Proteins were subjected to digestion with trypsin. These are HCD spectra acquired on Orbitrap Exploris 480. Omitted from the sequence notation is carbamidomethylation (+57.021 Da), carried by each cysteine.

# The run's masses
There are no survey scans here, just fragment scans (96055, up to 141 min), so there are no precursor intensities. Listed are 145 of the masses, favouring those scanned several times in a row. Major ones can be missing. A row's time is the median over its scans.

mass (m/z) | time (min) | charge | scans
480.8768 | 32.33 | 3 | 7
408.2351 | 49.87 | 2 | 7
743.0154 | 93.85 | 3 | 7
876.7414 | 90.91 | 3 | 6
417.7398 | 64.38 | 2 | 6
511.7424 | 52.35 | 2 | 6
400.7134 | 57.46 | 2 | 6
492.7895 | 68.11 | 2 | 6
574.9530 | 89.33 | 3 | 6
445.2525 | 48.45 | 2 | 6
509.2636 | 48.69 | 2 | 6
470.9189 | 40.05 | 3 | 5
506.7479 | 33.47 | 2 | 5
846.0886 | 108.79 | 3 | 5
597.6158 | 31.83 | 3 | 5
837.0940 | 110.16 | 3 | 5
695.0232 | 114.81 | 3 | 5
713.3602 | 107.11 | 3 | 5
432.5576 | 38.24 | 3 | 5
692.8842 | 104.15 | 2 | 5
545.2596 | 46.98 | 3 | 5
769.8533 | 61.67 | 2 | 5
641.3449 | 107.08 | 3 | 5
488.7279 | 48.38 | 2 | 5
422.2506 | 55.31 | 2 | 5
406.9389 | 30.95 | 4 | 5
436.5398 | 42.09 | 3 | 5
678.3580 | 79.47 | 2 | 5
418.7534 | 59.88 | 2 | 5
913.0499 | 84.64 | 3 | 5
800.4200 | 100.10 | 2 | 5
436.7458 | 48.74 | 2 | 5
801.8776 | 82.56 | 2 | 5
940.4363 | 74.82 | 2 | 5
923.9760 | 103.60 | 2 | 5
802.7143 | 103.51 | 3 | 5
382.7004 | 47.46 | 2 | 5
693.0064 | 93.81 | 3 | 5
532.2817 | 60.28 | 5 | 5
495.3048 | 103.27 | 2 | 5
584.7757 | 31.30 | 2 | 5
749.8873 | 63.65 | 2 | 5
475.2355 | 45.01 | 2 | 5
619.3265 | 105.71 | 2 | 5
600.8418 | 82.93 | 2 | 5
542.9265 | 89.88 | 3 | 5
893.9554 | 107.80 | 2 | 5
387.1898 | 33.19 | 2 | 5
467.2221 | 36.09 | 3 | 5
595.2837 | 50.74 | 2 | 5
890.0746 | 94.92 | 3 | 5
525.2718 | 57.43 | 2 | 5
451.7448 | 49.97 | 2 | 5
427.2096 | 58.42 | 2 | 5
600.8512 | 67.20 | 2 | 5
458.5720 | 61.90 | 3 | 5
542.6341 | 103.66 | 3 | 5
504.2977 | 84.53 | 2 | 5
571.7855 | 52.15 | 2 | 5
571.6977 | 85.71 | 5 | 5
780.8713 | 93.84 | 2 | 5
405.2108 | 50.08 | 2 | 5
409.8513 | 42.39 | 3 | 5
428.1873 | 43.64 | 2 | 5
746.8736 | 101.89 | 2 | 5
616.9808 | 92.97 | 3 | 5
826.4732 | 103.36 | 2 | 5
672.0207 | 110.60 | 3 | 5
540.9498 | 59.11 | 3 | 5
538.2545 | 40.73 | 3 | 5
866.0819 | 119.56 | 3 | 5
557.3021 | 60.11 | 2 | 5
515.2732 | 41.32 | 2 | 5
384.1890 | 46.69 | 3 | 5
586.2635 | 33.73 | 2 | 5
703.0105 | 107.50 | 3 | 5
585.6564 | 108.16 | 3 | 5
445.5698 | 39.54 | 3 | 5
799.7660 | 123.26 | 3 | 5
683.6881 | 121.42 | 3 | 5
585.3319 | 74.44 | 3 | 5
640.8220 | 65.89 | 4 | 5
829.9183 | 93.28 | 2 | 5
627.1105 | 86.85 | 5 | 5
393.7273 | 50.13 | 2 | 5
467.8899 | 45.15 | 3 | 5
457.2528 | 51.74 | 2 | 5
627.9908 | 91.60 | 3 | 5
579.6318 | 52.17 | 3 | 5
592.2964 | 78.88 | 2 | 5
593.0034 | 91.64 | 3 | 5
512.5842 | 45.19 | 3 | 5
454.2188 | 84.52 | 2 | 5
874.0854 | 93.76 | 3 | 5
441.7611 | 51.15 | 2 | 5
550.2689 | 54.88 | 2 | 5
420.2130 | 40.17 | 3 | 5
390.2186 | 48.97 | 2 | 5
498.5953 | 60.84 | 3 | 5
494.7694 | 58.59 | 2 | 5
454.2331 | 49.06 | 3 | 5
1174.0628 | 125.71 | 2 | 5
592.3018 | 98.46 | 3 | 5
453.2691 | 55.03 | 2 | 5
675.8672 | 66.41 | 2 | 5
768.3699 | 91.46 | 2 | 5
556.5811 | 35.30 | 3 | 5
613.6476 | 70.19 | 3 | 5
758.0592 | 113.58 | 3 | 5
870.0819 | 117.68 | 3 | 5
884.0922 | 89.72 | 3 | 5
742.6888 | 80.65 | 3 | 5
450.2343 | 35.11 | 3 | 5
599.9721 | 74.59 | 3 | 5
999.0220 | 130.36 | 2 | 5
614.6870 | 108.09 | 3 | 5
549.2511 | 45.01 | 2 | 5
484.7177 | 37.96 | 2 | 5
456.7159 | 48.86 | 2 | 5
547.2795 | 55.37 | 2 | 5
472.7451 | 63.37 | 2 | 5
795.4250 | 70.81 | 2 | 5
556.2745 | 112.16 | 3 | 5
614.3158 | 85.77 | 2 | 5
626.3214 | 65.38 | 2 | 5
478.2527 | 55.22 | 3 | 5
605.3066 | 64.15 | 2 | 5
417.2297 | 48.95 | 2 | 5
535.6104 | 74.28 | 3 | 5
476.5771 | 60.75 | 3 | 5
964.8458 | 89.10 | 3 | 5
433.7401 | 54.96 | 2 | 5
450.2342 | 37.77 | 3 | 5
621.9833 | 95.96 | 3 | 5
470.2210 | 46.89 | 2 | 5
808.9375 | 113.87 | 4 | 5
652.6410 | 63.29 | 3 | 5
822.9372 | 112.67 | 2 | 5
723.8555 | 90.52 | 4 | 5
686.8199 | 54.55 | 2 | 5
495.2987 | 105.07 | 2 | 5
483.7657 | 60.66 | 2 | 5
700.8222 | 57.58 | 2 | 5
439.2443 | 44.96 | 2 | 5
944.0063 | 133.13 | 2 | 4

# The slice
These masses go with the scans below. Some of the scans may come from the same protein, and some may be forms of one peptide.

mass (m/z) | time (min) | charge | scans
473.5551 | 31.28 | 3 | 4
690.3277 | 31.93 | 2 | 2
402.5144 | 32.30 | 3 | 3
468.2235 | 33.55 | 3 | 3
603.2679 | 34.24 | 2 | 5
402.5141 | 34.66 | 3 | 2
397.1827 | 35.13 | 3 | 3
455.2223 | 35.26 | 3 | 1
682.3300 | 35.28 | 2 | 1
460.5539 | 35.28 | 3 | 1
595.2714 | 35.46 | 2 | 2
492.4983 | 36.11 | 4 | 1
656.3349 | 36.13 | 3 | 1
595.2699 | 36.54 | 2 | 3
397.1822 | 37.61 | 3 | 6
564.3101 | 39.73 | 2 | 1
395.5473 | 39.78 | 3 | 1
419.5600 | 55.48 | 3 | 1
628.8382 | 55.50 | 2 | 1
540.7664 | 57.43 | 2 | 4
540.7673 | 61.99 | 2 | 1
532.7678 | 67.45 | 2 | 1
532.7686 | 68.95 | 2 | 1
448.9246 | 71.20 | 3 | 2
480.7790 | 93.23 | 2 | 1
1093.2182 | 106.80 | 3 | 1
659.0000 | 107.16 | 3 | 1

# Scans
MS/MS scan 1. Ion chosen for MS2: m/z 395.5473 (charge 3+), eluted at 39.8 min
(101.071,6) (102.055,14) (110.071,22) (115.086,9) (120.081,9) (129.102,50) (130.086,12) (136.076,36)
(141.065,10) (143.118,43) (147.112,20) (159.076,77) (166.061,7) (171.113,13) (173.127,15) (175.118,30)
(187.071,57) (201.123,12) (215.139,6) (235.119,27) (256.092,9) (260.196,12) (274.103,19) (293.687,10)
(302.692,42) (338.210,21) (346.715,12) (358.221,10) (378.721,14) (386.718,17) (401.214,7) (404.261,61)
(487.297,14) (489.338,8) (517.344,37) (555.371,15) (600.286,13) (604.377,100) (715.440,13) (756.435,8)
Best match: not identified

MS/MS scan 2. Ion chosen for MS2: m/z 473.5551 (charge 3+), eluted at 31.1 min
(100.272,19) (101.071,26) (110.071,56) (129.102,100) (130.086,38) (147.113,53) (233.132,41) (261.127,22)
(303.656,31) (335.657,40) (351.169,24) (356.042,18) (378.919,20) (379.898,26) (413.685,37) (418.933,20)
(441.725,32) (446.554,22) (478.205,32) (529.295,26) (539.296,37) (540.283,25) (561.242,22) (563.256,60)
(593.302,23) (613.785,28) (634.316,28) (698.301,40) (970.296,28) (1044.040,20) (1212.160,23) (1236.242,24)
Best match: GREM[Oxidation]AHQELGM[Oxidation]K, near certain
From: Translation initiation factor IF-3 (infC, B5ZXR7, Rhizobium leguminosarum)
Interpreted peaks:
* 129.102 = y(1)-18
* 563.256 = b(10)^2
* 110.071 = immonium H
* 147.113 = y(1)
* 698.301 = b(6)
* 130.086 = y(1)-17
* 413.685 = b(7)^2
* 478.205 = b(8)^2
* 101.071 = immonium Q
* 529.295 = y(5)-64
* 351.169 = y(3)
* 593.302 = y(5)
* 561.242 = b(5)

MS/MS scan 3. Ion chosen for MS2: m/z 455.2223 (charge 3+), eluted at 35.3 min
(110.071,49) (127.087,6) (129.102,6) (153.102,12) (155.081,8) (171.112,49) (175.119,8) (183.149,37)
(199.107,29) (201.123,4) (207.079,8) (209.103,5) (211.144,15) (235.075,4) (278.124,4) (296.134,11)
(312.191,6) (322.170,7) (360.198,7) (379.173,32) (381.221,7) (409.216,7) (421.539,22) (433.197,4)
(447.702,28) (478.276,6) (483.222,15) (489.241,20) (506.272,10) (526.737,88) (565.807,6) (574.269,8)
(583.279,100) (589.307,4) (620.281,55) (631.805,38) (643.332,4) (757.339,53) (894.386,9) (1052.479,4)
Best match: TPLSAHHMENAR, near certain
From: Class I SAM-dependent methyltransferase (RL1696, Q1MIL9, Rhizobium johnstonii)
Interpreted peaks:
* 583.279 = y(10)^2
* 526.737 = y(9)^2
* 620.281 = y(5)
* 757.339 = y(6)
* 171.112 = a(2)
* 110.071 = immonium H
* 631.805 = y(11)^2
* 183.149 = internal PL-28
* 379.173 = y(6)^2
* 199.107 = b(2)
* 447.702 = y(7)^2
* 421.539 = y(11)^3
* 489.241 = y(4)
* 211.144 = internal PL
* 483.222 = y(8)^2
* 296.134 = internal SAH
* 506.272 = internal PLSAH
* 175.119 = y(1)
* 574.269 = y(10)-18^2
* 360.198 = y(3)
* 409.216 = internal LSAH
* 312.191 = b(3)
* 209.103 = internal AH
* 643.332 = internal PLSAHH
* 278.124 = internal SAH-18
* 201.123 = internal LS
* 433.197 = internal SAHH
* 589.307 = b(6)-18

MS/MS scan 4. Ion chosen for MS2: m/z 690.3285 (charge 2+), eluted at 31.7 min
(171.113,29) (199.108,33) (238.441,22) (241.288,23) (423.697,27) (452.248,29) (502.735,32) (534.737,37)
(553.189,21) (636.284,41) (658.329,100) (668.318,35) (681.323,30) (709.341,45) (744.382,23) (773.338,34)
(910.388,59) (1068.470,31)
Compared with scan 3, this peptide measures about 16.00 Da heavier. Recurring here: scan 3's b(2). Moved by the same mass, divided by the ion's charge: scan 3's y(5) to 636.284, y(6) to 773.338, y(9)^2 to 534.737.
Best match: TPLSAHHM[Oxidation]ENAR, very likely
From: Class I SAM-dependent methyltransferase (RL1696, Q1MIL9, Rhizobium johnstonii)
Interpreted peaks:
* 658.329 = p-64^2
* 910.388 = y(7)
* 709.341 = y(6)-64
* 636.284 = y(5)
* 534.737 = y(9)^2
* 773.338 = y(6)
* 199.108 = b(2)
* 502.735 = y(9)-64^2
* 1068.470 = y(9)
* 681.323 = p-18^2
* 452.248 = b(5)-18
* 171.113 = a(2)
* 744.382 = b(7)

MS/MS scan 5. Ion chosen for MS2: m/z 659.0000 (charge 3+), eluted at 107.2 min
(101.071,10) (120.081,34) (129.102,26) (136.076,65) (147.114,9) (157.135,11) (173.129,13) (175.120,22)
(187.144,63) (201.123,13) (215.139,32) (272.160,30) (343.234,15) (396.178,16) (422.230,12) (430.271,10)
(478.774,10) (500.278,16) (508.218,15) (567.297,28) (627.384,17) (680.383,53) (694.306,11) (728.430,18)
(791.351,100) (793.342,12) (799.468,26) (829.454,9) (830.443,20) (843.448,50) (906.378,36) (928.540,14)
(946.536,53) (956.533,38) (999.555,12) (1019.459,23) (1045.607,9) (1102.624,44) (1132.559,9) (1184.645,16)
Best match: NRPAQLYLIDPWSMDR, near certain
From: Class I SAM-dependent methyltransferase (RL1696, Q1MIL9, Rhizobium johnstonii)
Interpreted peaks:
* 791.351 = y(6)
* 136.076 = immonium Y
* 680.383 = b(6)
* 843.448 = b(7)
* 956.533 = b(8)
* 906.378 = y(7)
* 567.297 = b(5)
* 1019.459 = y(8)
* 175.120 = y(1)
* 1184.645 = b(10)
* 396.178 = y(6)^2
* 508.218 = y(4)
* 928.540 = a(8)
* 422.230 = b(7)^2
* 694.306 = y(5)
* 101.071 = immonium Q
* 478.774 = b(8)^2
* 1132.559 = y(9)

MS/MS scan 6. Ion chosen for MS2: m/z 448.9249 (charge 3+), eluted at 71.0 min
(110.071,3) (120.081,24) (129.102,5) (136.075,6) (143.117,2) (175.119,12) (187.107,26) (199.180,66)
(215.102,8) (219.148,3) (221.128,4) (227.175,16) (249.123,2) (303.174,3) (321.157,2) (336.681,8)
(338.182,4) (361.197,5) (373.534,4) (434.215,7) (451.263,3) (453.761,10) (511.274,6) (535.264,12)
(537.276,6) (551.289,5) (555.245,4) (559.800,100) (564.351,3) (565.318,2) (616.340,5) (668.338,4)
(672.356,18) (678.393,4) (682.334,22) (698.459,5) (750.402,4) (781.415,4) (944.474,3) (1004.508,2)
Best match: LLPDRGELLYR, near certain
From: Class I SAM-dependent methyltransferase (RL1696, Q1MIL9, Rhizobium johnstonii)
Interpreted peaks:
* 559.800 = y(9)^2
* 199.180 = a(2)
* 227.175 = b(2)
* 175.119 = y(1)
* 453.761 = y(7)^2
* 511.274 = y(8)^2
* 136.075 = immonium Y
* 551.289 = y(9)-17^2
* 616.340 = y(10)^2
* 750.402 = y(6)
* 338.182 = y(2)
* 781.415 = b(7)
* 668.338 = internal PDRGEL
* 373.534 = y(9)^3
* 451.263 = y(3)
* 564.351 = y(4)
* 321.157 = y(2)-17
* 1004.508 = y(8)-17

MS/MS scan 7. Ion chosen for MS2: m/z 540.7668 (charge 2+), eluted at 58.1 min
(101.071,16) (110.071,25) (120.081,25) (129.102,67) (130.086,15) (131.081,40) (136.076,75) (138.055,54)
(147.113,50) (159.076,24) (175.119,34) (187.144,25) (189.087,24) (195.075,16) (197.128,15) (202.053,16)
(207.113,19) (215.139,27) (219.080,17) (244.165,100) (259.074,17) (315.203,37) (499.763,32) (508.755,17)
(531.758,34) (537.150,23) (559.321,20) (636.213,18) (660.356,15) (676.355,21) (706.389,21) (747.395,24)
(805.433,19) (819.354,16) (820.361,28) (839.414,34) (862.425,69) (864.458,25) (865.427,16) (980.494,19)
Best match: QM[Oxidation]MM[Oxidation]VLAPK, likely; alternatively QM[Oxidation]M[Oxidation]MVLAPK, long shot
The doubt is over which residue is modified.
From: Translation initiation factor IF-3 (infC, B5ZXR7, Rhizobium leguminosarum)
Interpreted peaks (top candidate):
* 244.165 = y(2)
* 129.102 = y(1)-18
* 147.113 = y(1)
* 315.203 = y(3)
* 531.758 = p-18^2
* 537.150 = b(4)-17
* 805.433 = y(7)
* 636.213 = b(5)-17
* 259.074 = b(2)-17
* 819.354 = b(7)-18
* 101.071 = a(1)
* 130.086 = y(1)-17

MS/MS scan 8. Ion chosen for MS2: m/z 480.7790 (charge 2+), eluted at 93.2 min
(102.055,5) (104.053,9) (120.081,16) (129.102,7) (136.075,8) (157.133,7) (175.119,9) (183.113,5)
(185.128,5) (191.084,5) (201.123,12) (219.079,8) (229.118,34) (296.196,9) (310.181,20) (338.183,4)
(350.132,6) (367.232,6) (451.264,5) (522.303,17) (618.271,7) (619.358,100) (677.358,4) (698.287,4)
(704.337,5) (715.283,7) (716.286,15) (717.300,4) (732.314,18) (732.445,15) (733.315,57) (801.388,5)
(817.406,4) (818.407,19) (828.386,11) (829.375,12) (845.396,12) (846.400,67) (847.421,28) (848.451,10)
Best match: LDLPALYR, near certain
From: Transmembrane transporter protein (RL4014, Q1MC28, Rhizobium johnstonii)
Interpreted peaks:
* 619.358 = y(5)
* 229.118 = b(2)
* 310.181 = y(5)^2
* 522.303 = y(4)
* 732.445 = y(6)
* 201.123 = a(2)
* 175.119 = y(1)
* 136.075 = immonium Y
* 451.264 = y(3)
* 338.183 = y(2)

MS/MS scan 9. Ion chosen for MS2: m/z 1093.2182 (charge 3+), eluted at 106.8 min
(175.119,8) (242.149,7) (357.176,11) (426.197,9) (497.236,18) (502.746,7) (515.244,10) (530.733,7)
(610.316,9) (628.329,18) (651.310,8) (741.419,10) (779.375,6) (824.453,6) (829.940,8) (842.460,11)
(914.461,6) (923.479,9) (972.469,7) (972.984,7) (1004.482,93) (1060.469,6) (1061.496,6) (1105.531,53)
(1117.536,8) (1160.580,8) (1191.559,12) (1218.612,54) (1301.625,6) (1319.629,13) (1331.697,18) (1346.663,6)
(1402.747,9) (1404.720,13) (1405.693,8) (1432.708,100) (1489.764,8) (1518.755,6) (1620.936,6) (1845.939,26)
Best match: AAVPASDRDAYTTIPTGTSAILTPQSMSLADR, very likely
From: Transmembrane transporter protein (RL4014, Q1MC28, Rhizobium johnstonii)
Interpreted peaks:
* 1432.708 = b(14)
* 1004.482 = y(9)
* 1218.612 = y(11)
* 1105.531 = y(10)
* 1845.939 = y(18)
* 1331.697 = y(12)
* 1404.720 = a(14)
* 1319.629 = b(13)
* 357.176 = internal PTGT
* 515.244 = internal PTGTSA
* 1402.747 = y(13)
* 923.479 = y(18)^2
* 651.310 = b(13)-18^2
* 175.119 = y(1)
* 1117.536 = b(11)
* 1489.764 = y(14)
* 502.746 = y(9)^2
* 242.149 = b(3)
* 779.375 = y(7)
* 1301.625 = b(13)-18
* 914.461 = y(18)-18^2
* 1518.755 = y(29)^2

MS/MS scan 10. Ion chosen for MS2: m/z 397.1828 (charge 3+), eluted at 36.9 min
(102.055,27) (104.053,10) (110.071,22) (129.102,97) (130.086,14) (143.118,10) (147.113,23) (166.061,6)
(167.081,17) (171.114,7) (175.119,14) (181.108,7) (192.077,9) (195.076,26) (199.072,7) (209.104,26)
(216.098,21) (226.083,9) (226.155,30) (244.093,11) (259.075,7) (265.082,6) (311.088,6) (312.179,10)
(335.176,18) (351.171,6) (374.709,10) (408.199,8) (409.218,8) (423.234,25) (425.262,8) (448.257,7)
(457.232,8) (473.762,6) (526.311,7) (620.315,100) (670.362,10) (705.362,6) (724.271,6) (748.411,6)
Best match: EM[Oxidation]AHQELGMK, near certain
From: Translation initiation factor IF-3 (infC, B5ZXR7, Rhizobium leguminosarum)
Interpreted peaks:
* 129.102 = y(1)-18
* 102.055 = a(1)
* 147.113 = y(1)
* 110.071 = immonium H
* 335.176 = y(3)
* 130.086 = y(1)-17
* 104.053 = immonium M
* 457.232 = y(8)^2
* 448.257 = y(4)
* 259.075 = b(2)-18
* 724.271 = b(6)-18
* 705.362 = y(6)

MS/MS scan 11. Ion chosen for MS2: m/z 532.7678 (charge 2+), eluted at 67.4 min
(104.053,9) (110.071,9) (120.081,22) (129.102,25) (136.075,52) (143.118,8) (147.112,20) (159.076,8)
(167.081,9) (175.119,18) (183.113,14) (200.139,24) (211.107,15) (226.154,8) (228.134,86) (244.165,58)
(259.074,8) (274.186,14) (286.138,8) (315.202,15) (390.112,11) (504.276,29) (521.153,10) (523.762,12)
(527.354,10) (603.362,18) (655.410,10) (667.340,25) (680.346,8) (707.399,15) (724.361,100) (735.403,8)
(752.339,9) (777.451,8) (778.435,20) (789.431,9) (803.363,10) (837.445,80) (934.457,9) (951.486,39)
Best match: QM[Oxidation]MMVLAPK, very likely
From: Translation initiation factor IF-3 (infC, B5ZXR7, Rhizobium leguminosarum)
Interpreted peaks:
* 244.165 = y(2)
* 129.102 = y(1)-18
* 147.112 = y(1)
* 315.202 = y(3)
* 523.762 = p-18^2
* 390.112 = b(3)-17
* 527.354 = y(5)
* 803.363 = b(7)-18
* 521.153 = b(4)-17
* 789.431 = y(7)
* 104.053 = immonium M
* 226.154 = y(2)-18
* 259.074 = b(2)-17
Likely also present: INLGYTEVR [z=2] - y(1) 175.119, b(2) 228.134, y(2) 274.186, y(4) 504.276, y(5) 667.340, y(6) 724.361, y(7) 837.445, y(8) 951.486

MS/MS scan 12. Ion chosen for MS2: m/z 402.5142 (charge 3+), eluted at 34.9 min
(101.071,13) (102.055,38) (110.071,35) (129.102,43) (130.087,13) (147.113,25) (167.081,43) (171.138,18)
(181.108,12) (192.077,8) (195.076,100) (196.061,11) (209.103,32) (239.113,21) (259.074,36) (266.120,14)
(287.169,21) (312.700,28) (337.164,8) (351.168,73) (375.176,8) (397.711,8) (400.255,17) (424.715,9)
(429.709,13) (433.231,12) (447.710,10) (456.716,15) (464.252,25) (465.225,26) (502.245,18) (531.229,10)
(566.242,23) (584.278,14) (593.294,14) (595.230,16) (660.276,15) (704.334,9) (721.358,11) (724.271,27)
Against scan 10, this peptide measures about 15.99 Da heavier. The peaks in common include that scan's y(1). Moved by the same mass, divided by the ion's charge: scan 10's y(3) to 351.168, y(4) to 464.252, y(6) to 721.358, y(8)^2 to 465.225.
Best match: EM[Oxidation]AHQELGM[Oxidation]K, near certain
From: Translation initiation factor IF-3 (infC, B5ZXR7, Rhizobium leguminosarum)
Interpreted peaks:
* 351.168 = y(3)
* 129.102 = y(1)-18
* 102.055 = a(1)
* 259.074 = b(2)-18
* 110.071 = immonium H
* 209.103 = internal AH
* 724.271 = b(6)-18
* 465.225 = y(8)^2
* 147.113 = y(1)
* 464.252 = y(4)
* 287.169 = y(3)-64
* 400.255 = y(4)-64
* 595.230 = b(5)-18
* 456.716 = y(8)-17^2
* 593.294 = y(5)
* 101.071 = immonium Q
* 130.087 = y(1)-17
* 429.709 = y(7)^2
* 433.231 = y(8)-64^2
* 181.108 = internal AH-28
* 721.358 = y(6)
* 337.164 = internal AHQ
* 397.711 = y(7)-64^2

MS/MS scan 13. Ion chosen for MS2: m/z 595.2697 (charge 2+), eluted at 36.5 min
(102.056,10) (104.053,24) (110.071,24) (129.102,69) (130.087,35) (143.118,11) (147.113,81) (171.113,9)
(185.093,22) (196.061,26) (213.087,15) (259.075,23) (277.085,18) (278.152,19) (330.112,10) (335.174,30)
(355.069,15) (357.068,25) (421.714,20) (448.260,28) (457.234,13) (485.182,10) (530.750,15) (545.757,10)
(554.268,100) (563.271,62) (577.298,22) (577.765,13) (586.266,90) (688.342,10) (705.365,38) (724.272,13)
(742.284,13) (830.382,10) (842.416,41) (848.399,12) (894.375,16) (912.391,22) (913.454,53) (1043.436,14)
The same neutral mass as scan 10, in a different charge state and at about the same time. Shared peaks include scan 10's y(1), y(3), y(4), y(6) and y(8)^2.
Best match: EM[Oxidation]AHQELGMK, near certain
From: Translation initiation factor IF-3 (infC, B5ZXR7, Rhizobium leguminosarum)
Interpreted peaks:
* 586.266 = p-18^2
* 147.113 = y(1)
* 129.102 = y(1)-18
* 563.271 = p-64^2
* 913.454 = y(8)
* 842.416 = y(7)
* 705.365 = y(6)
* 130.087 = y(1)-17
* 335.174 = y(3)
* 448.260 = y(4)
* 110.071 = immonium H
* 104.053 = immonium M
* 259.075 = b(2)-18
* 577.298 = y(5)
* 912.391 = b(8)
* 421.714 = y(7)^2
* 278.152 = y(2)
* 277.085 = b(2)
* 894.375 = b(8)-18
* 213.087 = b(2)-64
* 530.750 = y(9)^2
* 1043.436 = b(9)
* 724.272 = b(6)-18
* 457.234 = y(8)^2
* 742.284 = b(6)
* 143.118 = internal LG-28
* 688.342 = y(6)-17
* 330.112 = b(3)-18
* 102.056 = a(1)
* 485.182 = b(4)
* 171.113 = internal LG

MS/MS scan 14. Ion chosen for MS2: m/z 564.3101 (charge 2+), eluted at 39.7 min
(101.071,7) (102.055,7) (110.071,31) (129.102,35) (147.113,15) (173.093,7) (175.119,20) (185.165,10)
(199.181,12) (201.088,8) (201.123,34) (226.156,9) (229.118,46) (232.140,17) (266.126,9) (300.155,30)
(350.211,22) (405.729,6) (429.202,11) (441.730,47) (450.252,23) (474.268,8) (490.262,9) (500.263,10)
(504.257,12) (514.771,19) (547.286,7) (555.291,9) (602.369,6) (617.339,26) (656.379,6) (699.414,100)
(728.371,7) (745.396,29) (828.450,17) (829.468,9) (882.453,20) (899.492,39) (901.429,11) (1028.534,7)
Best match: VEAEPKLEGR, very likely
From: Translation initiation factor IF-3 (infC, B5ZXR7, Rhizobium leguminosarum)
Interpreted peaks:
* 699.414 = y(6)
* 229.118 = b(2)
* 899.492 = y(8)
* 201.123 = a(2)
* 300.155 = b(3)
* 450.252 = y(8)^2
* 350.211 = y(6)^2
* 175.119 = y(1)
* 514.771 = y(9)^2
* 828.450 = y(7)
* 232.140 = y(2)
* 429.202 = b(4)
* 226.156 = internal PK
* 201.088 = internal EA
* 474.268 = y(4)
* 173.093 = internal EA-28
* 102.055 = immonium E
* 1028.534 = y(9)
* 405.729 = y(7)-18^2

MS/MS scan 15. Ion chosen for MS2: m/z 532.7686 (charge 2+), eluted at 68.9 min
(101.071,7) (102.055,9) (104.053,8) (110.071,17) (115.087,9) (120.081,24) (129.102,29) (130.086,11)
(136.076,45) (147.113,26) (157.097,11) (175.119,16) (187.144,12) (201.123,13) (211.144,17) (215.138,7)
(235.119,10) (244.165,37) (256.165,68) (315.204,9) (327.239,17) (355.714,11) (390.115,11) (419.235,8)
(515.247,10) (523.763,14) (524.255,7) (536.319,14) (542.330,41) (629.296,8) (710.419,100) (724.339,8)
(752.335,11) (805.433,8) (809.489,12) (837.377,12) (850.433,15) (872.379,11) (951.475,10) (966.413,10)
Same precursor as scan 11. A modification may sit on another residue here, which would move the fragments between the two sites. The peaks in common include scan 11's y(1), y(2) and y(3).
Best match: QMM[Oxidation]MVLAPK, very likely; alternatively QMMM[Oxidation]VLAPK, long shot
The doubt is over which residue is modified.
From: Translation initiation factor IF-3 (infC, B5ZXR7, Rhizobium leguminosarum)
Interpreted peaks (top candidate):
* 244.165 = y(2)
* 129.102 = y(1)-18
* 147.113 = y(1)
* 523.763 = p-18^2
* 390.115 = b(3)-17
* 130.086 = y(1)-17
* 315.204 = y(3)
* 104.053 = immonium M
* 805.433 = y(7)
* 524.255 = p-17^2
* 101.071 = a(1)
Likely also present: VGVVPAPGIAGK [z=2] - b(2) 157.097, b(3) 256.165, y(6) 542.330, y(8) 710.419, y(9) 809.489

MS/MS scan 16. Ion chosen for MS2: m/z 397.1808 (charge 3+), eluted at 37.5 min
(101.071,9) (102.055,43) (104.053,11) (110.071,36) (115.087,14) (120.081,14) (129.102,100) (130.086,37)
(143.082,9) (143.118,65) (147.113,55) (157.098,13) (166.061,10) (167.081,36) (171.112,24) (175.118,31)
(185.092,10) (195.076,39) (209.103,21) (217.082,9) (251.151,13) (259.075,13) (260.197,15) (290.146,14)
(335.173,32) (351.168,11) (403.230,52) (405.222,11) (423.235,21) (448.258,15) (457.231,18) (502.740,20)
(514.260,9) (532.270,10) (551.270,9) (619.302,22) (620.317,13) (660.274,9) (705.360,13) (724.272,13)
Same neutral mass as scan 13, at another charge. The peaks in common include that scan's y(1), y(3), y(4), y(6) and y(8)^2.
Best match: EM[Oxidation]AHQELGMK, near certain
From: Translation initiation factor IF-3 (infC, B5ZXR7, Rhizobium leguminosarum)
Interpreted peaks:
* 129.102 = y(1)-18
* 147.113 = y(1)
* 102.055 = a(1)
* 130.086 = y(1)-17
* 110.071 = immonium H
* 335.173 = y(3)
* 457.231 = y(8)^2
* 448.258 = y(4)
* 724.272 = b(6)-18
* 705.360 = y(6)
* 259.075 = b(2)-18
* 104.053 = immonium M
* 101.071 = immonium Q

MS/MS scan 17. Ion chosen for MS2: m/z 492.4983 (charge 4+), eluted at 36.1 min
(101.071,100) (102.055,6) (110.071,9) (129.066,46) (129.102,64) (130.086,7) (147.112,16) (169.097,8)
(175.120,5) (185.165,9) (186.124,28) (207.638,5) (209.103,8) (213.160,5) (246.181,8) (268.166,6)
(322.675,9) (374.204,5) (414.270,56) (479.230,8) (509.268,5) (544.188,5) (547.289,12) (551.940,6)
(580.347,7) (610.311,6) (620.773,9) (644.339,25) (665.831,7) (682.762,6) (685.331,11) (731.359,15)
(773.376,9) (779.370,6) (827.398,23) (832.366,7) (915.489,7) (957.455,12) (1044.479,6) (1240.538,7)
Best match: GAGKPPETGKSPESDDPAVK, very likely
From: Transmembrane transporter protein (RL4014, Q1MC28, Rhizobium johnstonii)
Interpreted peaks:
* 101.071 = a(2)
* 129.102 = y(1)-18
* 414.270 = y(4)
* 129.066 = b(2)
* 186.124 = internal GK
* 827.398 = y(16)^2
* 147.112 = y(1)
* 731.359 = y(7)
* 957.455 = y(9)
* 169.097 = internal PA
* 479.230 = y(9)^2
* 246.181 = y(2)
* 130.086 = y(1)-17
* 665.831 = y(13)^2
* 1044.479 = y(10)
* 610.311 = b(13)-17^2
* 551.940 = y(16)^3
* 268.166 = internal PAV
* 102.055 = immonium E
* 207.638 = y(4)^2
* 544.188 = internal PESDD
* 374.204 = internal TGKS

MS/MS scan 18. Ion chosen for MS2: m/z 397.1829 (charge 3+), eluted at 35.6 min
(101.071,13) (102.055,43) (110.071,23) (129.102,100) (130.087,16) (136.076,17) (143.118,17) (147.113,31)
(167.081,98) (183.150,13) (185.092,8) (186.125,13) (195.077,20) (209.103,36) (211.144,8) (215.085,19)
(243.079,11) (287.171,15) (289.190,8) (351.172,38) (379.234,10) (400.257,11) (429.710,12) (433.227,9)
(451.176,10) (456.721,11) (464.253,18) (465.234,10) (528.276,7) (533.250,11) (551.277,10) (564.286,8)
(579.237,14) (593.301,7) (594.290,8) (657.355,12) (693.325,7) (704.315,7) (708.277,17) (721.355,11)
Against scan 12, the neutral mass is about 15.99 Da lighter. The peaks in common include scan 12's y(1), y(3), y(4), y(5), y(6), y(7)^2 and y(8)^2.
Best match: EMAHQELGM[Oxidation]K, near certain
From: Translation initiation factor IF-3 (infC, B5ZXR7, Rhizobium leguminosarum)
Interpreted peaks:
* 129.102 = y(1)-18
* 102.055 = a(1)
* 351.172 = y(3)
* 147.113 = y(1)
* 110.071 = immonium H
* 464.253 = y(4)
* 708.277 = b(6)-18
* 130.087 = y(1)-17
* 287.171 = y(3)-64
* 579.237 = b(5)-18
* 101.071 = immonium Q
* 429.710 = y(7)^2
* 657.355 = y(6)-64
* 243.079 = b(2)-18
* 456.721 = y(8)-17^2
* 721.355 = y(6)
* 400.257 = y(4)-64
* 451.176 = b(4)-18
* 465.234 = y(8)^2
* 433.227 = y(8)-64^2
* 593.301 = y(5)

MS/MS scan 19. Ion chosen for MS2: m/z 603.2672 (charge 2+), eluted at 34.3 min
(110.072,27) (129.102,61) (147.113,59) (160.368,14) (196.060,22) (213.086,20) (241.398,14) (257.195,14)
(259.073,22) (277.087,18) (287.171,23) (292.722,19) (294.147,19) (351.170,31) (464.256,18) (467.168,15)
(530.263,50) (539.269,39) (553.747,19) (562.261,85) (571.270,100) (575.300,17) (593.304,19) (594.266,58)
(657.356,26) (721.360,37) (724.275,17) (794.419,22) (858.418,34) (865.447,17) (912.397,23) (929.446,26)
The same neutral mass as scan 12, at another charge. The peaks in common include that scan's y(1), y(3), y(4), y(5) and y(6).
Best match: EM[Oxidation]AHQELGM[Oxidation]K, near certain
From: Translation initiation factor IF-3 (infC, B5ZXR7, Rhizobium leguminosarum)
Interpreted peaks:
* 571.270 = p-64^2
* 129.102 = y(1)-18
* 147.113 = y(1)
* 594.266 = p-18^2
* 721.360 = y(6)
* 858.418 = y(7)
* 351.170 = y(3)
* 110.072 = immonium H
* 929.446 = y(8)
* 657.356 = y(6)-64
* 912.397 = b(8)
* 287.171 = y(3)-64
* 794.419 = y(7)-64
* 259.073 = b(2)-18
* 213.086 = b(2)-64
* 593.304 = y(5)
* 294.147 = y(2)
* 464.256 = y(4)
* 277.087 = b(2)
* 724.275 = b(6)-18
* 467.168 = b(4)-18

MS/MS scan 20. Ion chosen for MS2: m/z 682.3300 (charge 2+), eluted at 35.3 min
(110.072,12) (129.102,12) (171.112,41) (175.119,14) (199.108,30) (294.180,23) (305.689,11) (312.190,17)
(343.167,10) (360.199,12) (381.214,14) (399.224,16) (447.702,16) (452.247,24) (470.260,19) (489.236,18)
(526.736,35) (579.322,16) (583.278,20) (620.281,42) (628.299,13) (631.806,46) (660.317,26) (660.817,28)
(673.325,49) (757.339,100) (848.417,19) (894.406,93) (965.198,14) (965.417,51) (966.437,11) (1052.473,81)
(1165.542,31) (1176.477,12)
The same neutral mass as scan 3, at another charge and at about the same time. Recurring here: scan 3's y(3), y(4), y(5), y(6), y(7)^2, y(9)^2, y(10)^2 and y(11)^2.
Best match: TPLSAHHMENAR, near certain
From: Class I SAM-dependent methyltransferase (RL1696, Q1MIL9, Rhizobium johnstonii)
Interpreted peaks:
* 757.339 = y(6)
* 894.406 = y(7)
* 1052.473 = y(9)
* 673.325 = p-18^2
* 631.806 = y(11)^2
* 620.281 = y(5)
* 171.112 = a(2)
* 526.736 = y(9)^2
* 1165.542 = y(10)
* 199.108 = b(2)
* 452.247 = b(5)-18
* 294.180 = b(3)-18
* 583.278 = y(10)^2
* 470.260 = b(5)
* 489.236 = y(4)
* 312.190 = b(3)
* 447.702 = y(7)^2
* 399.224 = b(4)
* 175.119 = y(1)
* 381.214 = b(4)-18
* 360.199 = y(3)
* 110.072 = immonium H
* 343.167 = y(3)-17

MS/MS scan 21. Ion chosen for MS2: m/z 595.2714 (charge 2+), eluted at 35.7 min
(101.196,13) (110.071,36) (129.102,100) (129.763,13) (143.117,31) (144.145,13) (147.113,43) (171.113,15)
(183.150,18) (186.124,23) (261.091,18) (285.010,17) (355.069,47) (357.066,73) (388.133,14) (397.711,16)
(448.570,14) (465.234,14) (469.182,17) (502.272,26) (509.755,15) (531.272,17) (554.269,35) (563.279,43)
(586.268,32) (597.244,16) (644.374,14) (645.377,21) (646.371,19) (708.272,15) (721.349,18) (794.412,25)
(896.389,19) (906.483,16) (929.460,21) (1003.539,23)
The same neutral mass as scan 18, in a different charge state and at about the same time. Recurring here: scan 18's y(1), y(6) and y(8)^2.
Best match: EMAHQELGM[Oxidation]K, near certain
From: Translation initiation factor IF-3 (infC, B5ZXR7, Rhizobium leguminosarum)
Interpreted peaks:
* 129.102 = y(1)-18
* 147.113 = y(1)
* 110.071 = immonium H
* 586.268 = p-18^2
* 794.412 = y(7)-64
* 929.460 = y(8)
* 896.389 = b(8)
* 261.091 = b(2)
* 721.349 = y(6)
* 469.182 = b(4)
* 597.244 = b(5)
* 708.272 = b(6)-18
* 465.234 = y(8)^2

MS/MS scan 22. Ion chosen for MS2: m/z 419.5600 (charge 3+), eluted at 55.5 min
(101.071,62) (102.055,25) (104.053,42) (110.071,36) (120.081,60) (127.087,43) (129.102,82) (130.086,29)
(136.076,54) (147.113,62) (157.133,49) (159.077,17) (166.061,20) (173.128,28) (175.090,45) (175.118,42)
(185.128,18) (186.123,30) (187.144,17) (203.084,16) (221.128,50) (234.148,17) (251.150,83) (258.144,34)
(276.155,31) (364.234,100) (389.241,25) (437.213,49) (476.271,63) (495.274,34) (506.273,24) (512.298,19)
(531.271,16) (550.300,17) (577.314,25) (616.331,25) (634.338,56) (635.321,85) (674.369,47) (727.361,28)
Best match: LHLMQGTSLEK, near certain
From: Class I SAM-dependent methyltransferase (RL1696, Q1MIL9, Rhizobium johnstonii)
Interpreted peaks:
* 364.234 = b(3)
* 251.150 = b(2)
* 129.102 = y(1)-18
* 476.271 = y(4)
* 147.113 = y(1)
* 101.071 = immonium Q
* 634.338 = y(6)
* 104.053 = immonium M
* 110.071 = immonium H
* 258.144 = y(2)-18
* 495.274 = b(4)
* 276.155 = y(2)
* 130.086 = y(1)-17
* 389.241 = y(3)
* 102.055 = immonium E
* 577.314 = y(5)
* 616.331 = y(6)-18
* 159.077 = internal GT

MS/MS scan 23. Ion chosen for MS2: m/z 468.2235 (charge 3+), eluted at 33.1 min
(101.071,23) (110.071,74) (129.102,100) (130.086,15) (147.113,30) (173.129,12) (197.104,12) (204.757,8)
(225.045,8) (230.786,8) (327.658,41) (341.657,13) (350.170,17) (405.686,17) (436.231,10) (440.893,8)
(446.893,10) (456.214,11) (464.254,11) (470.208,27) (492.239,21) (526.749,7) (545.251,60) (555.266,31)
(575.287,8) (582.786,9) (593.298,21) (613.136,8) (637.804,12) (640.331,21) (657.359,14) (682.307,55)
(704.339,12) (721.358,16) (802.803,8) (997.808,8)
Against scan 2, the neutral mass is about 15.99 Da lighter. Recurring here: that scan's y(1) and y(5). Shifted by that mass, divided by the ion's charge: scan 2's b(5) to 545.251, b(6) to 682.307, b(7)^2 to 405.686, b(8)^2 to 470.208, b(10)^2 to 555.266.
Best match: GREMAHQELGM[Oxidation]K, near certain
From: Translation initiation factor IF-3 (infC, B5ZXR7, Rhizobium leguminosarum)
Interpreted peaks:
* 129.102 = y(1)-18
* 110.071 = immonium H
* 545.251 = b(5)
* 682.307 = b(6)
* 555.266 = b(10)^2
* 147.113 = y(1)
* 470.208 = b(8)^2
* 101.071 = immonium Q
* 593.298 = y(5)
* 405.686 = b(7)^2
* 721.358 = y(6)
* 130.086 = y(1)-17
* 657.359 = y(6)-64
* 341.657 = b(6)^2
* 197.104 = b(2)-17
* 704.339 = y(6)-17
* 464.254 = y(4)
* 446.893 = p-64^3
* 575.287 = y(5)-18
* 526.749 = b(9)^2

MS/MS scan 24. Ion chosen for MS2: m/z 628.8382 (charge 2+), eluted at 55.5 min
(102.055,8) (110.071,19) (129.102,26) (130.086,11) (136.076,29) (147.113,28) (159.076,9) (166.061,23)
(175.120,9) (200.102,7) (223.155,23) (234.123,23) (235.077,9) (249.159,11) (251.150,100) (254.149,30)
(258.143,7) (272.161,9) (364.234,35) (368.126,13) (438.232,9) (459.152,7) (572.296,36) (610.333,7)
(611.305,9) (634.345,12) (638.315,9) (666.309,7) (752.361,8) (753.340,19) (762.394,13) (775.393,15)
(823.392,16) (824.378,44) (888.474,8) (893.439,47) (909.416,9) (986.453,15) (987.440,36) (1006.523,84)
Same neutral mass as scan 22, at another charge and at about the same time. The peaks in common include scan 22's b(2), b(3), y(1) and y(6).
Best match: LHLMQGTSLEK, near certain
From: Class I SAM-dependent methyltransferase (RL1696, Q1MIL9, Rhizobium johnstonii)
Interpreted peaks:
* 251.150 = b(2)
* 1006.523 = y(9)
* 893.439 = y(8)
* 572.296 = y(10)^2
* 364.234 = b(3)
* 147.113 = y(1)
* 129.102 = y(1)-18
* 223.155 = a(2)
* 110.071 = immonium H
* 762.394 = y(7)
* 634.345 = y(6)
* 130.086 = y(1)-17
* 102.055 = immonium E
* 258.143 = y(2)-18
Likely also present: ASLYANAEYQK [z=2] - b(2) 159.076, b(3) 272.161, y(3) 438.232, y(5) 638.315, y(6) 752.361, y(7) 823.392, y(8) 986.453

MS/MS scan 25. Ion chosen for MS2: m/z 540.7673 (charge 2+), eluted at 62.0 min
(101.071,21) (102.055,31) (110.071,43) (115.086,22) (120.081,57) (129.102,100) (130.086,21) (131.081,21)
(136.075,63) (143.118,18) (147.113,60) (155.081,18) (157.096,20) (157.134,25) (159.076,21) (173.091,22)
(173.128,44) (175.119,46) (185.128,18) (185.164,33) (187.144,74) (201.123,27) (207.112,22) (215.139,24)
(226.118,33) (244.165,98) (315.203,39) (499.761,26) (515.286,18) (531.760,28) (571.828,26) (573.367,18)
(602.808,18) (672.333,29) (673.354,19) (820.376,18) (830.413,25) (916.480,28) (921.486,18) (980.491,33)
Relative to scan 15, this peptide measures about 16.00 Da heavier. The peaks in common include scan 15's y(1), y(2) and y(3).
Best match: QMM[Oxidation]M[Oxidation]VLAPK, likely; alternatively QM[Oxidation]MM[Oxidation]VLAPK, long shot
The doubt is over which residue is modified.
From: Translation initiation factor IF-3 (infC, B5ZXR7, Rhizobium leguminosarum)
Interpreted peaks (top candidate):
* 129.102 = y(1)-18
* 244.165 = y(2)
* 147.113 = y(1)
* 315.203 = y(3)
* 531.760 = p-18^2
* 130.086 = y(1)-17
* 101.071 = a(1)

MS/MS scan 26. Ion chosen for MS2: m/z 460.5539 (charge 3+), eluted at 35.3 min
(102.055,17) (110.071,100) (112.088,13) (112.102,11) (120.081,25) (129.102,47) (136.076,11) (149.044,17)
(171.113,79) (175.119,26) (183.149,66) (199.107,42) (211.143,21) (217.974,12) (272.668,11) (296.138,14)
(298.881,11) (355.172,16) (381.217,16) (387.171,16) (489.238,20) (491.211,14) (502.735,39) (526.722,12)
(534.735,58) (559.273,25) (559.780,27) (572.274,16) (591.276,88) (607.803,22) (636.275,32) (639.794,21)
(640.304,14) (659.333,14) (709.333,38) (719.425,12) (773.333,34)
The same neutral mass as scan 4, in a different charge state, but 4 min later. Shared peaks include that scan's b(2), y(5), y(6) and y(9)^2.
Best match: TPLSAHHM[Oxidation]ENAR, near certain
From: Class I SAM-dependent methyltransferase (RL1696, Q1MIL9, Rhizobium johnstonii)
Interpreted peaks:
* 110.071 = immonium H
* 591.276 = y(10)^2
* 171.113 = a(2)
* 183.149 = internal PL-28
* 534.735 = y(9)^2
* 199.107 = b(2)
* 502.735 = y(9)-64^2
* 709.333 = y(6)-64
* 773.333 = y(6)
* 636.275 = y(5)
* 175.119 = y(1)
* 559.273 = y(10)-64^2
* 607.803 = y(11)-64^2
* 211.143 = internal PL
* 639.794 = y(11)^2
* 489.238 = y(4)
* 102.055 = immonium E
* 572.274 = y(5)-64
* 355.172 = y(6)-64^2
* 381.217 = b(4)-18
* 387.171 = y(6)^2
* 491.211 = y(8)^2
* 112.088 = immonium R-17

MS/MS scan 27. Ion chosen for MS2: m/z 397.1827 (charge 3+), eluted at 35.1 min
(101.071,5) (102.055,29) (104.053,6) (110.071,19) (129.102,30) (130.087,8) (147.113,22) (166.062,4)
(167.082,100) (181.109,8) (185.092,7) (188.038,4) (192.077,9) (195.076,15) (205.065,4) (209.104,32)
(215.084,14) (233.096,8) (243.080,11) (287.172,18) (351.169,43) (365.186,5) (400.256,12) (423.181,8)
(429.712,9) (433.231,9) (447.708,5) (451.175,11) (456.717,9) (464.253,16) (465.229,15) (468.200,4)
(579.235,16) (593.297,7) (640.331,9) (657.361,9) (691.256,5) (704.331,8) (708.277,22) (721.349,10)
The same precursor as scan 18 and at about the same time. The peaks in common include that scan's y(1), y(3), y(4), y(5), y(6), y(7)^2 and y(8)^2.
Best match: EMAHQELGM[Oxidation]K, near certain
From: Translation initiation factor IF-3 (infC, B5ZXR7, Rhizobium leguminosarum)
Interpreted peaks:
* 351.169 = y(3)
* 209.104 = internal AH
* 129.102 = y(1)-18
* 102.055 = a(1)
* 708.277 = b(6)-18
* 147.113 = y(1)
* 110.071 = immonium H
* 287.172 = y(3)-64
* 464.253 = y(4)
* 579.235 = b(5)-18
* 465.229 = y(8)^2
* 400.256 = y(4)-64
* 451.175 = b(4)-18
* 243.080 = b(2)-18
* 721.349 = y(6)
* 429.712 = y(7)^2
* 456.717 = y(8)-17^2
* 657.361 = y(6)-64
* 433.231 = y(8)-64^2
* 704.331 = y(6)-17
* 130.087 = y(1)-17
* 233.096 = a(2)
* 181.109 = internal AH-28
* 593.297 = y(5)
* 104.053 = immonium M
* 101.071 = immonium Q
* 468.200 = internal MAHQ
* 205.065 = internal GM[Oxidation]

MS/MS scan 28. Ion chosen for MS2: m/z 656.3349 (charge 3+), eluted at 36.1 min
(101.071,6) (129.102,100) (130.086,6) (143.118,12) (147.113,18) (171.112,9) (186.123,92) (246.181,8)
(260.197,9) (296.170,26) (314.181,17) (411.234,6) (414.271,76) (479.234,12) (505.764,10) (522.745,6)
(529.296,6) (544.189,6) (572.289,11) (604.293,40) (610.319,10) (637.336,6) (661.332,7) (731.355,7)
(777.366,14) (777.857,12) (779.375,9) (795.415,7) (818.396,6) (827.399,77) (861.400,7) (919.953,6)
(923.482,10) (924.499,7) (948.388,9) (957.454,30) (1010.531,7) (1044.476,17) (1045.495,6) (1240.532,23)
Same neutral mass as scan 17, in a different charge state and at about the same time. Recurring here: that scan's y(1), y(2), y(4), y(7), y(9), y(9)^2, y(10) and y(16)^2.
Best match: GAGKPPETGKSPESDDPAVK, very likely
From: Transmembrane transporter protein (RL4014, Q1MC28, Rhizobium johnstonii)
Interpreted peaks:
* 129.102 = y(1)-18
* 186.123 = internal GK
* 827.399 = y(16)^2
* 414.271 = y(4)
* 957.454 = y(9)
* 296.170 = b(4)-18
* 147.113 = y(1)
* 314.181 = b(4)
* 1044.476 = y(10)
* 777.366 = b(16)^2
* 479.234 = y(9)^2
* 143.118 = internal AV-28
* 923.482 = b(10)
* 505.764 = b(11)^2
* 610.319 = internal PPETGK
* 171.112 = internal AV
* 246.181 = y(2)
* 861.400 = b(18)^2
* 731.355 = y(7)
* 1010.531 = b(11)
* 101.071 = a(2)
* 522.745 = y(10)^2
* 637.336 = b(7)
* 544.189 = internal PESDD
* 411.234 = b(5)
* 130.086 = y(1)-17
* 919.953 = y(18)^2
* 818.396 = y(16)-18^2
* 529.296 = y(5)

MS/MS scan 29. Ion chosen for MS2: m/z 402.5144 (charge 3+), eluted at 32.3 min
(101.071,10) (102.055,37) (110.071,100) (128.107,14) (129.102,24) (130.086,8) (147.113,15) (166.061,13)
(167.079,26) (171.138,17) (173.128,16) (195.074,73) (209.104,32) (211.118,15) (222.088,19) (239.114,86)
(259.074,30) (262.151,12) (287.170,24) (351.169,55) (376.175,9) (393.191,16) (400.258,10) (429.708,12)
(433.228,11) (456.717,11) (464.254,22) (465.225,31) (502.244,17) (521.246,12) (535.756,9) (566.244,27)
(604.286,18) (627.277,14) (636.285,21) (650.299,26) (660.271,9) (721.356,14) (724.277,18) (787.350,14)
The same precursor as scan 12, but 3 min earlier. The peaks in common include scan 12's y(1), y(3), y(4), y(6), y(7)^2 and y(8)^2.
Best match: EM[Oxidation]AHQELGM[Oxidation]K, near certain
From: Translation initiation factor IF-3 (infC, B5ZXR7, Rhizobium leguminosarum)
Interpreted peaks:
* 110.071 = immonium H
* 351.169 = y(3)
* 102.055 = a(1)
* 465.225 = y(8)^2
* 259.074 = b(2)-18
* 287.170 = y(3)-64
* 129.102 = y(1)-18
* 464.254 = y(4)
* 724.277 = b(6)-18
* 147.113 = y(1)
* 721.356 = y(6)
* 429.708 = y(7)^2
* 456.717 = y(8)-17^2
* 433.228 = y(8)-64^2
* 101.071 = immonium Q
* 400.258 = y(4)-64
* 130.086 = y(1)-17

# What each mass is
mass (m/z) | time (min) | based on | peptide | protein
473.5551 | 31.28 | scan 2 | GREM[Oxidation]AHQELGM[Oxidation]K | infC
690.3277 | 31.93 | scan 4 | TPLSAHHM[Oxidation]ENAR | Class I SAM-dependent methyltransferase (Q1MIL9)
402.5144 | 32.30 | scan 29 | EM[Oxidation]AHQELGM[Oxidation]K | infC
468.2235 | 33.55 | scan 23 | GREMAHQELGM[Oxidation]K | infC
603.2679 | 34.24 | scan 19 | EM[Oxidation]AHQELGM[Oxidation]K | infC
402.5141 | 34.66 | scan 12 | EM[Oxidation]AHQELGM[Oxidation]K | infC
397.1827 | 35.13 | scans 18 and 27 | EMAHQELGM[Oxidation]K | infC
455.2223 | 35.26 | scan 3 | TPLSAHHMENAR | Class I SAM-dependent methyltransferase (Q1MIL9)
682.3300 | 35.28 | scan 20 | TPLSAHHMENAR | Class I SAM-dependent methyltransferase (Q1MIL9)
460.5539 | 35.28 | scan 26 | TPLSAHHM[Oxidation]ENAR | Class I SAM-dependent methyltransferase (Q1MIL9)
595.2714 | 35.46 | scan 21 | EMAHQELGM[Oxidation]K | infC
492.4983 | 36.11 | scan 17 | GAGKPPETGKSPESDDPAVK | Transmembrane transporter protein (Q1MC28)
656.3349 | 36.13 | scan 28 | GAGKPPETGKSPESDDPAVK | Transmembrane transporter protein (Q1MC28)
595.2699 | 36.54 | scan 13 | EM[Oxidation]AHQELGMK | infC
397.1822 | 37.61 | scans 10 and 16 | EM[Oxidation]AHQELGMK | infC
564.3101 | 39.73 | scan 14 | VEAEPKLEGR | infC
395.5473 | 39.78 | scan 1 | unknown | -
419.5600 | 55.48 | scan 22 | LHLMQGTSLEK | Class I SAM-dependent methyltransferase (Q1MIL9)
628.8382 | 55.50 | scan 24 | LHLMQGTSLEK | Class I SAM-dependent methyltransferase (Q1MIL9)
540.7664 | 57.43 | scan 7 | QM[Oxidation]MM[Oxidation]VLAPK (site uncertain) | infC
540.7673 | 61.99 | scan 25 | QMM[Oxidation]M[Oxidation]VLAPK (site uncertain) | infC
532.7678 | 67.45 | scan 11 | QM[Oxidation]MMVLAPK | infC
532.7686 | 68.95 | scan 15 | QMM[Oxidation]MVLAPK (site uncertain) | infC
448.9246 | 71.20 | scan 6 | LLPDRGELLYR | Class I SAM-dependent methyltransferase (Q1MIL9)
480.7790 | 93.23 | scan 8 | LDLPALYR | Transmembrane transporter protein (Q1MC28)
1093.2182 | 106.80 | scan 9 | AAVPASDRDAYTTIPTGTSAILTPQSMSLADR | Transmembrane transporter protein (Q1MC28)
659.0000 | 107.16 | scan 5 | NRPAQLYLIDPWSMDR | Class I SAM-dependent methyltransferase (Q1MIL9)

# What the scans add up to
- Scans 2, 7, 10, 11, 12, 13, 14, 15, 16, 18, 19, 21, 23, 25, 27 and 29: 4 peptides of Translation initiation factor IF-3 (infC, B5ZXR7, Rhizobium leguminosarum). These scans cover residues 134-145 and 160-178 of its 178 residues.
- Scans 3, 4, 5, 6, 20, 22, 24 and 26: 4 peptides of Class I SAM-dependent methyltransferase (RL1696, Q1MIL9, Rhizobium johnstonii). These scans cover residues 17-39, 64-79 and 100-110 of its 201 residues.
- Scans 8, 9, 17 and 28: 3 peptides of Transmembrane transporter protein (RL4014, Q1MC28, Rhizobium johnstonii). These scans cover residues 191-198 and 379-430 of its 432 residues.